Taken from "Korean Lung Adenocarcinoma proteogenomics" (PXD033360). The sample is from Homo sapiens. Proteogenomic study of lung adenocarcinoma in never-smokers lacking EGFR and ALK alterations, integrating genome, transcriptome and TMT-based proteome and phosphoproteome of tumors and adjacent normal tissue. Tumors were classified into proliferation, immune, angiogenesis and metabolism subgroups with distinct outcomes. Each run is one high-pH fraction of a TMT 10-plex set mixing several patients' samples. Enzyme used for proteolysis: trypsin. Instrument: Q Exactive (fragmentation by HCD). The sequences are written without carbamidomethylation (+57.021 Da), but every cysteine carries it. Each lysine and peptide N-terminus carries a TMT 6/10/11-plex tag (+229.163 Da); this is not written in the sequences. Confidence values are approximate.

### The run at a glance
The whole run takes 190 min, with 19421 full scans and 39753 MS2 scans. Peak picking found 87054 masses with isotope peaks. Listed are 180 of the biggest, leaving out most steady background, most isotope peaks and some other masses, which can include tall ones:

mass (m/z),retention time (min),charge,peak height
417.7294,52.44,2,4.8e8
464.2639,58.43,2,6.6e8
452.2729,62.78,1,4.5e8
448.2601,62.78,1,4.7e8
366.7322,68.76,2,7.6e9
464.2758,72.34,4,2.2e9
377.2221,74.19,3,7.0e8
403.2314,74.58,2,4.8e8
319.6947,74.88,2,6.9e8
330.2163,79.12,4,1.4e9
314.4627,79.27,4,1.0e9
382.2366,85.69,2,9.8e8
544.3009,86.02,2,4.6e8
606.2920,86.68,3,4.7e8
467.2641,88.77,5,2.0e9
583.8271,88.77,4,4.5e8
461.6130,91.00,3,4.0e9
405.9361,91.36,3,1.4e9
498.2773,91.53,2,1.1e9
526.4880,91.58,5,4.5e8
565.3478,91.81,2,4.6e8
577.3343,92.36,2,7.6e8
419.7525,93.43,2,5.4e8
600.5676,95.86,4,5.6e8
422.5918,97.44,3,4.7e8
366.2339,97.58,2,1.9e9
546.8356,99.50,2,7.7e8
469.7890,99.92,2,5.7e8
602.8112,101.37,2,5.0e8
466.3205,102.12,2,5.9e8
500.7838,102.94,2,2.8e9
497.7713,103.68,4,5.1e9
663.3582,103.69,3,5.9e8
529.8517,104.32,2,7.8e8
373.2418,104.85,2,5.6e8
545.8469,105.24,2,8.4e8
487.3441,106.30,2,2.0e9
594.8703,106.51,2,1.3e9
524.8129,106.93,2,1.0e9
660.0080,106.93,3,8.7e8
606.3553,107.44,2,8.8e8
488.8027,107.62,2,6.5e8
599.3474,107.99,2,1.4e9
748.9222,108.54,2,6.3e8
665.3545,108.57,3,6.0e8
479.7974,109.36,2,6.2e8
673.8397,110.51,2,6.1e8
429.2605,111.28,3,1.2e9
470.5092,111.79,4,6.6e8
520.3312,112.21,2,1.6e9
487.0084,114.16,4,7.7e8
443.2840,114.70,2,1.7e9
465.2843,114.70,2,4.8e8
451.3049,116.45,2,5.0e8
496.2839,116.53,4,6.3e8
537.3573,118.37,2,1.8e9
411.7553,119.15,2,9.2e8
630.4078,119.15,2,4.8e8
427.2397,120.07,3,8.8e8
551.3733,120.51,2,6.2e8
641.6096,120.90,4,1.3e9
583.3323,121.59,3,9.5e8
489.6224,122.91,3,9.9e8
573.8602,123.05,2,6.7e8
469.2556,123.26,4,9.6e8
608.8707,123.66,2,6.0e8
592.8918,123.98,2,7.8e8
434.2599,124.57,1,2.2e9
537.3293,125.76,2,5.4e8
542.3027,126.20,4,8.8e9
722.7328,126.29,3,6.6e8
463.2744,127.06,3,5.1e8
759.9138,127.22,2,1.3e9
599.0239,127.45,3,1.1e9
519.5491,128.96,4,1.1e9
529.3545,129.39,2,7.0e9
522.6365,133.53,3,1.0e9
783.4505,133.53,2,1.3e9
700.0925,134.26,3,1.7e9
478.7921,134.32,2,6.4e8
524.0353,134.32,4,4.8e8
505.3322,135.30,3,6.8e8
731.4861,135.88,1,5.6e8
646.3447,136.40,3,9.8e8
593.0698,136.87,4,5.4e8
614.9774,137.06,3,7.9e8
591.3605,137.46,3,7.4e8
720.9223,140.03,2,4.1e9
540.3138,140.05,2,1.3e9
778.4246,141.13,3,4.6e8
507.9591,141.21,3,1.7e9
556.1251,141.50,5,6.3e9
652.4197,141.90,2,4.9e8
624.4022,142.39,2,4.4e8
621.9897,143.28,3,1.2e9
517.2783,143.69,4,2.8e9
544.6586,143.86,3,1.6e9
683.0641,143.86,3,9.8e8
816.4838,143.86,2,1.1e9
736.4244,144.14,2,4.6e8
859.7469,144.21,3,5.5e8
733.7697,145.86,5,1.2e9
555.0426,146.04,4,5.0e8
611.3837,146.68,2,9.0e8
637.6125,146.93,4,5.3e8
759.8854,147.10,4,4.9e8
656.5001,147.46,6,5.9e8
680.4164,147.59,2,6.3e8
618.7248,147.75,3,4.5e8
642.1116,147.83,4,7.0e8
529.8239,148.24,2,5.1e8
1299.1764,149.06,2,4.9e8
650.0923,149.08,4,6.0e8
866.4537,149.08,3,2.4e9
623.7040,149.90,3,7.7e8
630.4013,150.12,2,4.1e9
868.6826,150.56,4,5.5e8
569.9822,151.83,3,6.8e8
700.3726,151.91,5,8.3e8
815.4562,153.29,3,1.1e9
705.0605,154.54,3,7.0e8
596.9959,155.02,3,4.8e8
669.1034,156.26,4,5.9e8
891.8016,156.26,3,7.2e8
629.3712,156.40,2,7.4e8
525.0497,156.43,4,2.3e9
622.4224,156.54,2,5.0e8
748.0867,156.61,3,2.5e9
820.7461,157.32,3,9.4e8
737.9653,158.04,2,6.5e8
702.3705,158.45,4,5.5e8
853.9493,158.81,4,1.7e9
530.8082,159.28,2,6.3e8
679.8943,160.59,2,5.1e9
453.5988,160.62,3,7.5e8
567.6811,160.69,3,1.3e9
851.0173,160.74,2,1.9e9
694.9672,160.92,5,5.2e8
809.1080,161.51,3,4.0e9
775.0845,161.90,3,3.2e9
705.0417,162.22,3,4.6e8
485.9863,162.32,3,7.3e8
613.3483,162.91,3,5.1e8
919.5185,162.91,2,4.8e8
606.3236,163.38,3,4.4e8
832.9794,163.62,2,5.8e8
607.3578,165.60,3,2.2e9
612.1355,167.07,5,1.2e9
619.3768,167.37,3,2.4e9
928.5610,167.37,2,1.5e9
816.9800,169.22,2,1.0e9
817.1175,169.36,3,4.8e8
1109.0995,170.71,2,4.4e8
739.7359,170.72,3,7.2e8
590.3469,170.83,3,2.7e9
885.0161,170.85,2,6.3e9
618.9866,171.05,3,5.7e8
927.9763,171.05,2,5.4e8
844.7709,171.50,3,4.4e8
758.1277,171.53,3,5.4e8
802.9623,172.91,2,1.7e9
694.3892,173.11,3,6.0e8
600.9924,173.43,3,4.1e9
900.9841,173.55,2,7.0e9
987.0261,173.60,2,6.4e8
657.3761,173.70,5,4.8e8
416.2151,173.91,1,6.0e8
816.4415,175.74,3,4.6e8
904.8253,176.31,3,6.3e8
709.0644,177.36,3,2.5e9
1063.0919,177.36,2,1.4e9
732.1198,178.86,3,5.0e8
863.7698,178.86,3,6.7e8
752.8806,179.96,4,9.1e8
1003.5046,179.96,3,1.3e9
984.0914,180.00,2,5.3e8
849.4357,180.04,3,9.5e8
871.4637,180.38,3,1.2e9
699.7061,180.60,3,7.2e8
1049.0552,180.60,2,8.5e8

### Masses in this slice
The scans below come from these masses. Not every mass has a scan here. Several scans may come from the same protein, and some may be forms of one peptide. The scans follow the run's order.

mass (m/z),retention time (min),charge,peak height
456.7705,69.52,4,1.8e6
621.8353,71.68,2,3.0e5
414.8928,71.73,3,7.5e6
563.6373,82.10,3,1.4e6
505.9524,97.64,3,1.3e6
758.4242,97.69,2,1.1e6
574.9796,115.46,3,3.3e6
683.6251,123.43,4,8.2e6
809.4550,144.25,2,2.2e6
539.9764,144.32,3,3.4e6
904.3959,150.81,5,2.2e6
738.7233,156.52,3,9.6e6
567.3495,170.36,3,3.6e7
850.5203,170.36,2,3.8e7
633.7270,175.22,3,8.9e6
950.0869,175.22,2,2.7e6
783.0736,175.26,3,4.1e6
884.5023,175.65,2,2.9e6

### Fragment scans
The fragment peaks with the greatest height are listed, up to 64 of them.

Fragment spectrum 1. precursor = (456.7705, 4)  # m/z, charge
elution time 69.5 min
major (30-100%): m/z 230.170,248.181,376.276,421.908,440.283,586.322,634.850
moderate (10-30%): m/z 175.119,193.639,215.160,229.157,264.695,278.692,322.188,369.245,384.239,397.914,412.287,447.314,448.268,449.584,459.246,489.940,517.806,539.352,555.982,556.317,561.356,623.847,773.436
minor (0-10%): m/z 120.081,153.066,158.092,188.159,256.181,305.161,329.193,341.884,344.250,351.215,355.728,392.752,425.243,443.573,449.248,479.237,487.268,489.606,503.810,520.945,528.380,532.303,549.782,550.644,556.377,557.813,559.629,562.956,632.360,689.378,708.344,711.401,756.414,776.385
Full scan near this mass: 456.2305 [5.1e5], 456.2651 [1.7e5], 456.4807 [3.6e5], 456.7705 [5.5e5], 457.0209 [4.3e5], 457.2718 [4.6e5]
Peptide matches:
1) RAVPGGQRPDNAK: 99%
Assigned peaks: {"b1^2": 193.639, "b2^2": 229.157, "whole tag": 230.170, "b3^2": 278.692, "b8^3": 351.215, "b5^2": 355.728, "y1": 376.276, "b6^2": 384.239, "b10^3": 421.908, "b2-NH3": 440.283, "y2": 447.314, "b7^2": 448.268, "b8-NH3^2": 517.806, "a3": 528.380, "b3-NH3": 539.352, "b3": 556.377, "y8^2": 557.813, "y3": 561.356, "y9^2": 586.322, "b10-NH3^2": 623.847, "b10^2": 632.360, "y10^2": 634.850, "b11^2": 689.378, "y5-NH3": 756.414, "y5": 773.436}

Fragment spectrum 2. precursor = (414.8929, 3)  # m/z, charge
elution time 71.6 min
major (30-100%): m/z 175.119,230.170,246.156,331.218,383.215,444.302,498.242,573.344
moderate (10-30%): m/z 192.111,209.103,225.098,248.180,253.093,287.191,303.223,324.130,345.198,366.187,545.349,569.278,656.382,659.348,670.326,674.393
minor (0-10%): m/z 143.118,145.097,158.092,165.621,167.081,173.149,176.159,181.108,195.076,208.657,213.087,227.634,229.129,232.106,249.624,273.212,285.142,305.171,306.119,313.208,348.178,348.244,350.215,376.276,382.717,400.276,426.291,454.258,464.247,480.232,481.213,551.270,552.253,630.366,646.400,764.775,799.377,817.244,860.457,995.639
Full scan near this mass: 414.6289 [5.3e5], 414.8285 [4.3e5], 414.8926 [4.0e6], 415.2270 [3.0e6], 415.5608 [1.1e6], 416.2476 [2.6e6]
Peptide matches:
1) TIETADHAR: 99%
Assigned peaks: {"y1-NH3": 158.092, "y1": 175.119, "int HA-CO": 181.108, "y3^2": 192.111, "int HA": 209.103, "int DH-CO": 225.098, "y2-NH3": 229.129, "whole tag": 230.170, "y2": 246.156, "y4^2": 249.624, "int DH": 253.093, "y5^2": 285.142, "a1": 303.223, "int ADH": 324.130, "b1": 331.218, "y3-NH3": 366.187, "y3": 383.215, "b2-H2O": 426.291, "b2": 444.302, "y4-H2O": 480.232, "y4-NH3": 481.213, "y4": 498.242, "a3": 545.349, "y5-H2O": 551.270, "y5-NH3": 552.253, "y5": 569.278, "b3": 573.344, "a4": 646.400, "b4-H2O": 656.382, "y6": 670.326, "b4": 674.393, "b6": 860.457}

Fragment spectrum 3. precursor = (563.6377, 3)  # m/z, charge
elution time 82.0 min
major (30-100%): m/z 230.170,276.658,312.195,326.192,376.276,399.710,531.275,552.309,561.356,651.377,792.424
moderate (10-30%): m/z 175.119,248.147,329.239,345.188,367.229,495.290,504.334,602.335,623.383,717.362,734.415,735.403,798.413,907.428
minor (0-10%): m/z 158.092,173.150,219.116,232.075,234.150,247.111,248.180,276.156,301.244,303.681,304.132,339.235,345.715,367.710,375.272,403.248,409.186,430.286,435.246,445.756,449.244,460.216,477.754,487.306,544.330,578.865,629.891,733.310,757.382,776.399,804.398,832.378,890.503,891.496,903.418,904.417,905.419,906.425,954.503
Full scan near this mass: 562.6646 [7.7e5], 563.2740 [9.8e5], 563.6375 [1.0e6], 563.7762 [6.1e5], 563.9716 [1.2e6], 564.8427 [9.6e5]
Peptide matches: unassigned

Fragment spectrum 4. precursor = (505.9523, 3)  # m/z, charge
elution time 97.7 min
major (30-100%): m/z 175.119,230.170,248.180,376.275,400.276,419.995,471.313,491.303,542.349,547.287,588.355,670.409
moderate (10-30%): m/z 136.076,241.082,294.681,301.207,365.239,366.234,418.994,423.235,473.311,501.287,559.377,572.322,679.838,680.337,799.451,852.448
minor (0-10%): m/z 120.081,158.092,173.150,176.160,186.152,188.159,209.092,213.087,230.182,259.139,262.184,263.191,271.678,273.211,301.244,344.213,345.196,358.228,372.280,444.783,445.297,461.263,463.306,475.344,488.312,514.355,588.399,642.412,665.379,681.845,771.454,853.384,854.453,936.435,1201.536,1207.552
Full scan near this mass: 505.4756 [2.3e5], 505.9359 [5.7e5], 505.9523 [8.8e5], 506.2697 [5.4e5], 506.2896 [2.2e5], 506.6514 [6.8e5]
Peptide matches:
1) AVAAQEEPDK: 99%
Assigned peaks: {"int PD": 213.087, "whole tag": 230.170, "a1": 273.211, "y3^2": 294.681, "b1": 301.207, "a2": 372.280, "y1": 376.275, "b2": 400.276, "b3": 471.313, "y2": 491.303, "a4": 514.355, "b4": 542.349, "y3": 588.355, "a5": 642.412, "b5": 670.409, "a6": 771.454, "b6": 799.451}

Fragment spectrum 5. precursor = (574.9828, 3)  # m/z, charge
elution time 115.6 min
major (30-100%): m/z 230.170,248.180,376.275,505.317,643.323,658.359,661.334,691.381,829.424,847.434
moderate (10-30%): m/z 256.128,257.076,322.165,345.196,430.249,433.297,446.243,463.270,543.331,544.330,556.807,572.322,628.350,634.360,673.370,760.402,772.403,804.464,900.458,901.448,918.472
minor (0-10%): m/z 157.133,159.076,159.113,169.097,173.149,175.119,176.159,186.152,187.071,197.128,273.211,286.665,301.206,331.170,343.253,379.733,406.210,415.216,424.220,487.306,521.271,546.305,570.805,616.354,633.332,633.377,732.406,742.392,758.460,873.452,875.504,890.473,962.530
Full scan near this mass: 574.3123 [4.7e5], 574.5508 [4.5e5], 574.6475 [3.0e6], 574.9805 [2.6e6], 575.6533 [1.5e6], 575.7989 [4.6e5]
Peptide matches:
1) DTQSVSAIGEEK as its M+1 isotope: 99%
Assigned peaks: {"int SA": 159.076, "int GE": 187.071, "whole tag": 230.170, "b1": 345.196, "y1": 376.275, "b2": 446.243, "y2-H2O": 487.306, "y2": 505.317, "a3": 546.305, "y3-H2O": 616.354, "y3": 634.360, "b4-H2O": 643.323, "b4": 661.334, "y4-H2O": 673.370, "y4": 691.381, "a5": 732.406, "b5-H2O": 742.392, "b5": 760.402, "y5": 804.464, "b6-H2O": 829.424, "b6": 847.434, "y6": 875.504, "a7": 890.473, "b7-H2O": 900.458, "b7-NH3": 901.448, "b7": 918.472, "y7": 962.530}

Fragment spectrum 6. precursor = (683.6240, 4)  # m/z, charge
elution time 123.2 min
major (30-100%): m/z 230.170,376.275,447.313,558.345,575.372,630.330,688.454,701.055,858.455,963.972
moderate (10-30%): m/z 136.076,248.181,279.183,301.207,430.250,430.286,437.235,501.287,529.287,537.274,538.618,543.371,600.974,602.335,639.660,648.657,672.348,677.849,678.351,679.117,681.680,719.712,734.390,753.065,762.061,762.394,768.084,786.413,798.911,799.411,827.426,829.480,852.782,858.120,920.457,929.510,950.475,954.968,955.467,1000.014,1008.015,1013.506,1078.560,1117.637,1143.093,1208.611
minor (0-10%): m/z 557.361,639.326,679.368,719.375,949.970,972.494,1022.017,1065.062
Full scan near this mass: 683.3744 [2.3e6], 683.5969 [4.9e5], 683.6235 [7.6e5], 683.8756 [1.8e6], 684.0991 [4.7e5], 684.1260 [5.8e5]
Peptide matches:
1) AEAESRAEAARIEGEGSVLQAK as its M+1 isotope: 99%
Assigned peaks: {"whole tag": 230.170, "b1": 301.207, "y1": 376.275, "b2": 430.250, "y2-NH3": 430.286, "b6^2": 437.235, "y2": 447.313, "b3": 501.287, "b8^2": 537.274, "b13^3": 538.618, "y3-H2O": 557.361, "y3-NH3": 558.345, "y3": 575.372, "a4": 602.335, "b4": 630.330, "b17^3": 648.657, "b11-NH3^2": 677.849, "b11-NH3^2 M+1": 678.351, "parent-NH3^4": 679.117, "parent-NH3^4 M+1": 679.368, "b18^3": 681.680, "y4": 688.454, "y18^3": 701.055, "b19^3": 719.375, "b19^3 M+1": 719.712, "b12-NH3^2": 734.390, "b20^3": 762.061, "b20^3 M+1": 762.394, "b13-NH3^2": 798.911, "b13-NH3^2 M+1": 799.411, "b14-NH3^2": 827.426, "y14^2": 829.480, "b16-NH3^2": 920.457, "y16^2": 929.510, "b17-NH3^2": 963.972, "b18-NH3^2": 1013.506, "b18^2": 1022.017, "b19^2": 1078.560, "y9": 1117.637}

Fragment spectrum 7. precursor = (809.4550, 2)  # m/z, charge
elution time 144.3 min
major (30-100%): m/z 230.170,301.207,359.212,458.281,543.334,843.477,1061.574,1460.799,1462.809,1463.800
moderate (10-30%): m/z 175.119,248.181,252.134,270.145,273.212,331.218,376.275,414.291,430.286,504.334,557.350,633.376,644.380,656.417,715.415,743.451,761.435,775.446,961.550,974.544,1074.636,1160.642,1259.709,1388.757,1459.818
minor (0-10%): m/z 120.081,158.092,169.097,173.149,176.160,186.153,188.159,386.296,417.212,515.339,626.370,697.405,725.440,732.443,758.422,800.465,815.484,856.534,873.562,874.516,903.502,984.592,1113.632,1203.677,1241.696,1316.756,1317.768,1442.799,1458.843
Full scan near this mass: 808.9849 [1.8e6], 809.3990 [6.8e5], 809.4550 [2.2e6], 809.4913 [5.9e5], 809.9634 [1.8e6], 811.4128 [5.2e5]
Peptide matches:
1) EVVSAQPATFLAR: 90%
Assigned peaks: {"imm. F": 120.081, "y1-NH3": 158.092, "y1": 175.119, "whole tag": 230.170, "int PAT-H2O": 252.134, "int PAT": 270.145, "a1": 331.218, "b1": 359.212, "int PATF": 417.212, "a2": 430.286, "b2": 458.281, "b3": 557.350, "b4-H2O": 626.370, "b4": 644.380, "b5-H2O": 697.405, "b5": 715.415, "y7-NH3": 758.422, "y7": 775.446, "a6": 815.484, "b6": 843.477, "y8": 903.502, "y9": 974.544, "y10": 1061.574, "y11": 1160.642, "y12": 1259.709}

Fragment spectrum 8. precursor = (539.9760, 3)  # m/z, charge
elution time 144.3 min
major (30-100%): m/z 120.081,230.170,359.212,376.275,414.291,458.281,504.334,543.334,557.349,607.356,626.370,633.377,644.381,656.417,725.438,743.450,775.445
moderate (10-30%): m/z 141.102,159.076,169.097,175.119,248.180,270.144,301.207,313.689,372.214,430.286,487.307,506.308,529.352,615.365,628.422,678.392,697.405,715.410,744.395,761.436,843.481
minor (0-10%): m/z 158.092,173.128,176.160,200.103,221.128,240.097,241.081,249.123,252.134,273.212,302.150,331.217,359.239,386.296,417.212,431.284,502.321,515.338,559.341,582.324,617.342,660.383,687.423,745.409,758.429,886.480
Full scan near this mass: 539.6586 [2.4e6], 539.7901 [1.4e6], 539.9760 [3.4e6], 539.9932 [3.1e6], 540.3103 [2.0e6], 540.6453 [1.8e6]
The same neutral mass as scan 7, at another charge and at about the same time. Recurring here: that scan's b1, b2, b3, b4, b6, y1 and y7.
Peptide matches:
1) EVVSAQPATFLAR: 99%
Assigned peaks: {"imm. F": 120.081, "int PA-CO": 141.102, "y1-NH3": 158.092, "int SA": 159.076, "int PA": 169.097, "y1": 175.119, "int AQ": 200.103, "int TF-CO": 221.128, "whole tag": 230.170, "int TF": 249.123, "int PAT-H2O": 252.134, "int PAT": 270.144, "a1": 331.217, "b1": 359.212, "y3": 359.239, "int PATF": 417.212, "a2": 430.286, "b2": 458.281, "y4": 506.308, "a3": 529.352, "b3": 557.349, "y5": 607.356, "b4-H2O": 626.370, "b4": 644.381, "y6-H2O": 660.383, "y6": 678.392, "b5-H2O": 697.405, "y7": 775.445, "b6": 843.481, "y8-NH3": 886.480}

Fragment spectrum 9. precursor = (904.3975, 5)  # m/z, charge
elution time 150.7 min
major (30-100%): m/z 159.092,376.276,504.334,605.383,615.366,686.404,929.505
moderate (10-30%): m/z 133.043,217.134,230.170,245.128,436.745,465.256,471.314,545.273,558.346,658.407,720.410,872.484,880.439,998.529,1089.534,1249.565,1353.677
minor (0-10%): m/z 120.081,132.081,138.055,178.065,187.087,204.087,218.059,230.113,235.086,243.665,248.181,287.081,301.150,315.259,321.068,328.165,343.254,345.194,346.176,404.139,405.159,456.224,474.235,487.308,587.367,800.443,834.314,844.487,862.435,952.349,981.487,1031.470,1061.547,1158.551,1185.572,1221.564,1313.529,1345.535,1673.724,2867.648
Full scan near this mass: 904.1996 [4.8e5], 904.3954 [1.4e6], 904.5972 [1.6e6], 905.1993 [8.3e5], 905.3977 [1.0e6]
Peptide matches:
1) LQSGAWGCCPFTQAVCCEDHIHCCPAGFTCDTQK as its M+1 isotope: 98%
Assigned peaks: {"imm. F": 120.081, "imm. C(cam)": 133.043, "imm. W": 159.092, "int PF-CO": 217.134, "int GC": 218.059, "int TQ": 230.113, "whole tag": 230.170, "int PF": 245.128, "int TQA": 301.150, "a1": 315.259, "int CC": 321.068, "int PFT-H2O": 328.165, "b1": 343.254, "int PFT": 346.176, "y1": 376.276, "int WGC": 404.139, "int CPF": 405.159, "b2": 471.314, "int PFTQ": 474.235, "y2-NH3": 487.308, "y2": 504.334, "int PFTQA": 545.273, "b3": 558.346, "y3-H2O": 587.367, "y3": 605.383, "b4": 615.366, "a5": 658.407, "b5": 686.404, "y4": 720.410, "a6": 844.487, "y5-H2O": 862.435, "b6": 872.484, "y5": 880.439, "b7": 929.505, "y6": 981.487, "a8": 1061.547, "b8": 1089.534, "y8": 1185.572, "a9": 1221.564, "b9": 1249.565, "y10": 1353.677, "y12": 1673.724}

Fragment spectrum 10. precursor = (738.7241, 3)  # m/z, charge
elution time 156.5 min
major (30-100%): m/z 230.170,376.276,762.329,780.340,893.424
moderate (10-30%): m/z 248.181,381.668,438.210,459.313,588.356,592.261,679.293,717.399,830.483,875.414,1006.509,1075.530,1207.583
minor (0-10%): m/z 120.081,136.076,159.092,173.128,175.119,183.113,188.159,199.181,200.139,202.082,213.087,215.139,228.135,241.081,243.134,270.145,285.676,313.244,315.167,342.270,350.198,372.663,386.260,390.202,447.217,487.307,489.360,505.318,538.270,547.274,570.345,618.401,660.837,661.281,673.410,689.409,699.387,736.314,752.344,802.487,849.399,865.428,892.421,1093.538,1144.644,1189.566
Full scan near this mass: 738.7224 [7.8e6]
Peptide matches:
1) CSDSTLLSNLLEEM(+15.99)K: 75%
2) CSDSTLLSNLLEM(+15.99)EK: 15%
Assigned peaks (top candidate): {"int NL-CO": 200.139, "int SN": 202.082, "int TL": 215.139, "int NL": 228.135, "whole tag": 230.170, "int LE": 243.134, "int LSN": 315.167, "y1": 376.276, "b1": 390.202, "y2-CH4SO": 459.313, "y3-CH4SO": 588.356, "b3": 592.261, "b4-H2O": 661.281, "b4": 679.293, "y4-CH4SO": 717.399, "a5": 752.344, "b5-H2O": 762.329, "b5": 780.340, "y5-CH4SO": 830.483, "a6": 865.428, "b6-H2O": 875.414, "b6": 893.424, "b7": 1006.509, "b8-H2O": 1075.530, "b8": 1093.538, "y8-CH4SO": 1144.644, "b9-H2O": 1189.566, "b9": 1207.583}

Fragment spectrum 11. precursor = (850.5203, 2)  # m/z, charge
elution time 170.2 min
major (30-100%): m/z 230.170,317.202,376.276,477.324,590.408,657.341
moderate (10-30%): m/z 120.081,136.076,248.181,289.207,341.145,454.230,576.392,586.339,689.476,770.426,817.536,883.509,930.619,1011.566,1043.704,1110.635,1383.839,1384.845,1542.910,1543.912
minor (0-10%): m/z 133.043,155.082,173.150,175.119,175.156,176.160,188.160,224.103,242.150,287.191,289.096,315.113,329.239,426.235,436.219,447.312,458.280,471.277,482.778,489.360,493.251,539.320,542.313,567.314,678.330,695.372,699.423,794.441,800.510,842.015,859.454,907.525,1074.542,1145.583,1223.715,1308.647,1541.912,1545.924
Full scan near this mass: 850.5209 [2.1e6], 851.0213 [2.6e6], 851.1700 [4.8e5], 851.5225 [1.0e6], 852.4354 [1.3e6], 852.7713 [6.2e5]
Peptide matches:
1) SPGADLLQVLTK: 99%
Assigned peaks: {"int PG": 155.082, "whole tag": 230.170, "int LQ": 242.150, "a1": 289.207, "b1": 317.202, "int PGAD": 341.145, "y1": 376.276, "int PGADL": 454.230, "b3": 471.277, "y2": 477.324, "b4": 542.313, "int PGADLL": 567.314, "y3": 590.408, "b5": 657.341, "y4": 689.476, "b6": 770.426, "y5-NH3": 800.510, "y5": 817.536, "parent-NH3^2": 842.015, "b7": 883.509, "y6": 930.619, "b8": 1011.566, "y7": 1043.704, "b9": 1110.635, "b10": 1223.715, "y11": 1383.839, "y11 M+1": 1384.845}

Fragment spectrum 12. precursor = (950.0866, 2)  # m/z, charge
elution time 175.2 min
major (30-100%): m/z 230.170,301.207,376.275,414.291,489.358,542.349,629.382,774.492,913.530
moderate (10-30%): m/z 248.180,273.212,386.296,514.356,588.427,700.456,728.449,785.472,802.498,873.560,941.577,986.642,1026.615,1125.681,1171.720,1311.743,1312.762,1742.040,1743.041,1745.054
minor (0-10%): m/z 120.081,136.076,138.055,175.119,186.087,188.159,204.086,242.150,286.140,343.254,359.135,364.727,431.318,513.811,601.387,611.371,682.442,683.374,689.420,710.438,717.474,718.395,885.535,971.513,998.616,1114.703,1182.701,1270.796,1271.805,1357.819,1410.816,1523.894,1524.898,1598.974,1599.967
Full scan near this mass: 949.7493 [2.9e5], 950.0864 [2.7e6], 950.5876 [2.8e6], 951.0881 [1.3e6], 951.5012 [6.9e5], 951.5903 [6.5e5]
Peptide matches:
1) ALQSVGQIVGEVLK: 99%
Assigned peaks: {"int GQ": 186.087, "whole tag": 230.170, "int LQ": 242.150, "a1": 273.212, "int VGE": 286.140, "b1": 301.207, "y1": 376.275, "a2": 386.296, "b2": 414.291, "y2": 489.358, "a3": 514.356, "b3": 542.349, "y3": 588.427, "a4": 601.387, "b4-H2O": 611.371, "b4": 629.382, "a5": 700.456, "b5-H2O": 710.438, "y4": 717.474, "b5": 728.449, "y5": 774.492, "b6": 785.472, "y6": 873.560, "a7": 885.535, "b7": 913.530, "parent-NH3^2": 941.577, "y7": 986.642, "a8": 998.616, "b8": 1026.615, "y8": 1114.703, "b9": 1125.681, "y9": 1171.720, "b10": 1182.701, "y10": 1270.796, "y10 M+1": 1271.805, "b11": 1311.743, "y11": 1357.819, "b12": 1410.816, "b13": 1523.894, "b13 M+1": 1524.898, "y13": 1598.974, "y13 M+1": 1599.967}

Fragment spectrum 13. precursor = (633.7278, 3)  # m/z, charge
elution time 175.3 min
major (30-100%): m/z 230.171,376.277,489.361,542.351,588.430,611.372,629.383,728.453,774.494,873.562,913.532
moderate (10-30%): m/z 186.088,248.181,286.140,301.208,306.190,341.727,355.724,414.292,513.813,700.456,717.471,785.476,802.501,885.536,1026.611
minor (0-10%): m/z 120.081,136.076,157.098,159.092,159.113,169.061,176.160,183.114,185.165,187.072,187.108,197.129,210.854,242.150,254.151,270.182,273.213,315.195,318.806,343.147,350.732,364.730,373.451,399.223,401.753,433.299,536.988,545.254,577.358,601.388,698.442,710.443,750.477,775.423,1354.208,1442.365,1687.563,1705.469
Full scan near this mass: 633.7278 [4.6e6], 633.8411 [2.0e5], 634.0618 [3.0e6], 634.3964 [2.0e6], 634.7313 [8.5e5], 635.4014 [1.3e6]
Same neutral mass as scan 12, at another charge and at about the same time. The peaks in common include that scan's b7, b8, y1, y2, y3, y4, y5 and y6.
Peptide matches:
1) ALQSVGQIVGEVLK: 99%
Assigned peaks: {"int VG": 157.098, "int SV-CO": 159.113, "int GE-H2O": 169.061, "int GQ": 186.088, "int GE": 187.072, "int SV": 187.108, "whole tag": 230.171, "int LQ": 242.150, "int IVG": 270.182, "a1": 273.213, "int VGE": 286.140, "b1": 301.208, "y1": 376.277, "int IVGE": 399.223, "b2": 414.292, "y2": 489.361, "b3": 542.351, "y9-H2O^2": 577.358, "y3": 588.430, "a4": 601.388, "b4-H2O": 611.372, "b4": 629.383, "a5": 700.456, "b5-H2O": 710.443, "y4": 717.471, "b5": 728.453, "y5": 774.494, "b6": 785.476, "y6": 873.562, "a7": 885.536, "b7": 913.532, "b8": 1026.611}

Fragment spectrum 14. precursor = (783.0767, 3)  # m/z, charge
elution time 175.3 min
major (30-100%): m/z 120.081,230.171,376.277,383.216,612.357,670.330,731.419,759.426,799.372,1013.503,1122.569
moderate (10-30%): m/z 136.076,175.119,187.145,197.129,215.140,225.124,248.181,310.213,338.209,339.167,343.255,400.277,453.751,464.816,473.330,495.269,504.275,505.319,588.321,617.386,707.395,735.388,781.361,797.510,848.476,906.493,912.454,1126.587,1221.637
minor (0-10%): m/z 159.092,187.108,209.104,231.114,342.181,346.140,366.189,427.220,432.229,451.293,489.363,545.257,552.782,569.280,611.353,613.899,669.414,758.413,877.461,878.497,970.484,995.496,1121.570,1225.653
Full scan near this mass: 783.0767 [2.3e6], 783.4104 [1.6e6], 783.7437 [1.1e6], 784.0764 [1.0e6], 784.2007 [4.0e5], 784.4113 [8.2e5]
Relative to scan 2, this peptide measures about 1104.55 Da heavier. Shared peaks include scan 2's y1, y3, y5 and y6.
Peptide matches:
1) LGPDFFTDVITIETADHAR: 99%
Assigned peaks: {"imm. F": 120.081, "y1": 175.119, "int IT-CO": 187.145, "int IT-H2O": 197.129, "int HA": 209.104, "int IT": 215.140, "whole tag": 230.171, "b1": 343.255, "y3-NH3": 366.189, "y3": 383.216, "b2": 400.277, "y5": 569.280, "b4": 612.357, "y6": 670.330, "b5": 759.426, "y7-H2O": 781.361, "y7": 799.372, "a6": 878.497, "b6": 906.493, "y8": 912.454, "y9-H2O": 995.496, "y9": 1013.503, "b8": 1122.569, "y10": 1126.587, "b9": 1221.637, "y11": 1225.653}

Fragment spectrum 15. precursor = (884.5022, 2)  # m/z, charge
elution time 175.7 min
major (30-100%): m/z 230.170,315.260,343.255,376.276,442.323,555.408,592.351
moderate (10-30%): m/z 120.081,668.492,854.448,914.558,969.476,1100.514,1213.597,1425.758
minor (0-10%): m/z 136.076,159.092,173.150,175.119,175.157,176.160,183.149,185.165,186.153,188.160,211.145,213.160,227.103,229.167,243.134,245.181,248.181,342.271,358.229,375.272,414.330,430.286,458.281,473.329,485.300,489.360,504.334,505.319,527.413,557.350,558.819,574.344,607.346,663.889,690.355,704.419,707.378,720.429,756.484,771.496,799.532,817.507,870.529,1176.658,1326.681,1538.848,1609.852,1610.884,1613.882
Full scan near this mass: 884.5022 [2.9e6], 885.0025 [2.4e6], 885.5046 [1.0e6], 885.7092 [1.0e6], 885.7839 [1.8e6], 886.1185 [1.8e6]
Peptide matches:
1) IVLLMDFDSEK: 99%
Assigned peaks: {"imm. F": 120.081, "int VL-CO": 185.165, "int VL": 213.160, "whole tag": 230.170, "a1": 315.260, "b1": 343.255, "y1": 376.276, "a2": 414.330, "b2": 442.323, "y2": 505.319, "a3": 527.413, "b3": 555.408, "y3-H2O": 574.344, "y3": 592.351, "b4": 668.492, "y4-NH3": 690.355, "y4": 707.378, "b5": 799.532, "y5": 854.448, "b6": 914.558, "y6": 969.476, "y7": 1100.514, "b8": 1176.658, "y8": 1213.597, "y9": 1326.681, "y10": 1425.758}

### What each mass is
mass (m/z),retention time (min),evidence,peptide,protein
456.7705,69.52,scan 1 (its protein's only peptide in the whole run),RAVPGGQRPDNAK,SLC38A10 (rests on one peptide)
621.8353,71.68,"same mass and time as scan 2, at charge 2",TIETADHAR,MVP
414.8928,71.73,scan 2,TIETADHAR,MVP
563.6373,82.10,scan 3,not assigned,-
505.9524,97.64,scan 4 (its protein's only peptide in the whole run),AVAAQEEPDK,RSBN1 (rests on one peptide)
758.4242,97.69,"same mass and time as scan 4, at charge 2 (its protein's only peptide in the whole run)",AVAAQEEPDK,RSBN1 (rests on one peptide)
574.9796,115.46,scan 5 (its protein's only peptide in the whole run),DTQSVSAIGEEK as its M+1 isotope,RBM28 (rests on one peptide)
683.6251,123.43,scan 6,AEAESRAEAARIEGEGSVLQAK as its M+1 isotope,MVP
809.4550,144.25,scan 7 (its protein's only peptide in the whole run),EVVSAQPATFLAR,GRN (rests on one peptide)
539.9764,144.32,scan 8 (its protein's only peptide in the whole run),EVVSAQPATFLAR,GRN (rests on one peptide)
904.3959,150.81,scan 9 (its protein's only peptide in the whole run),LQSGAWGCCPFTQAVCCEDHIHCCPAGFTCDTQK as its M+1 isotope,GRN (rests on one peptide)
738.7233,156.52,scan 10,CSDSTLLSNLLEEM(+15.99)K (uncertain),"AP3D1, if the peptide is right"
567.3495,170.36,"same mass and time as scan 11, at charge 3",SPGADLLQVLTK,TKFC
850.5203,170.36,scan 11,SPGADLLQVLTK,TKFC
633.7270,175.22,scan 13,ALQSVGQIVGEVLK,PSMC6
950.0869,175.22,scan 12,ALQSVGQIVGEVLK,PSMC6
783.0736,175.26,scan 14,LGPDFFTDVITIETADHAR,MVP
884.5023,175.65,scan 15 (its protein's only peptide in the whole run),IVLLMDFDSEK,VPS41 (rests on one peptide)

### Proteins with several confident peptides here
- Scans 2, 6 and 14: 3 peptides of Major vault protein (MVP, Q14764). These scans cover residues 518-536 and 724-745 of its 893 residues.
- Scans 7, 8 and 9: 2 peptides of Progranulin (GRN, P28799). These scans cover residues 299-332 and 498-510 of its 593 residues.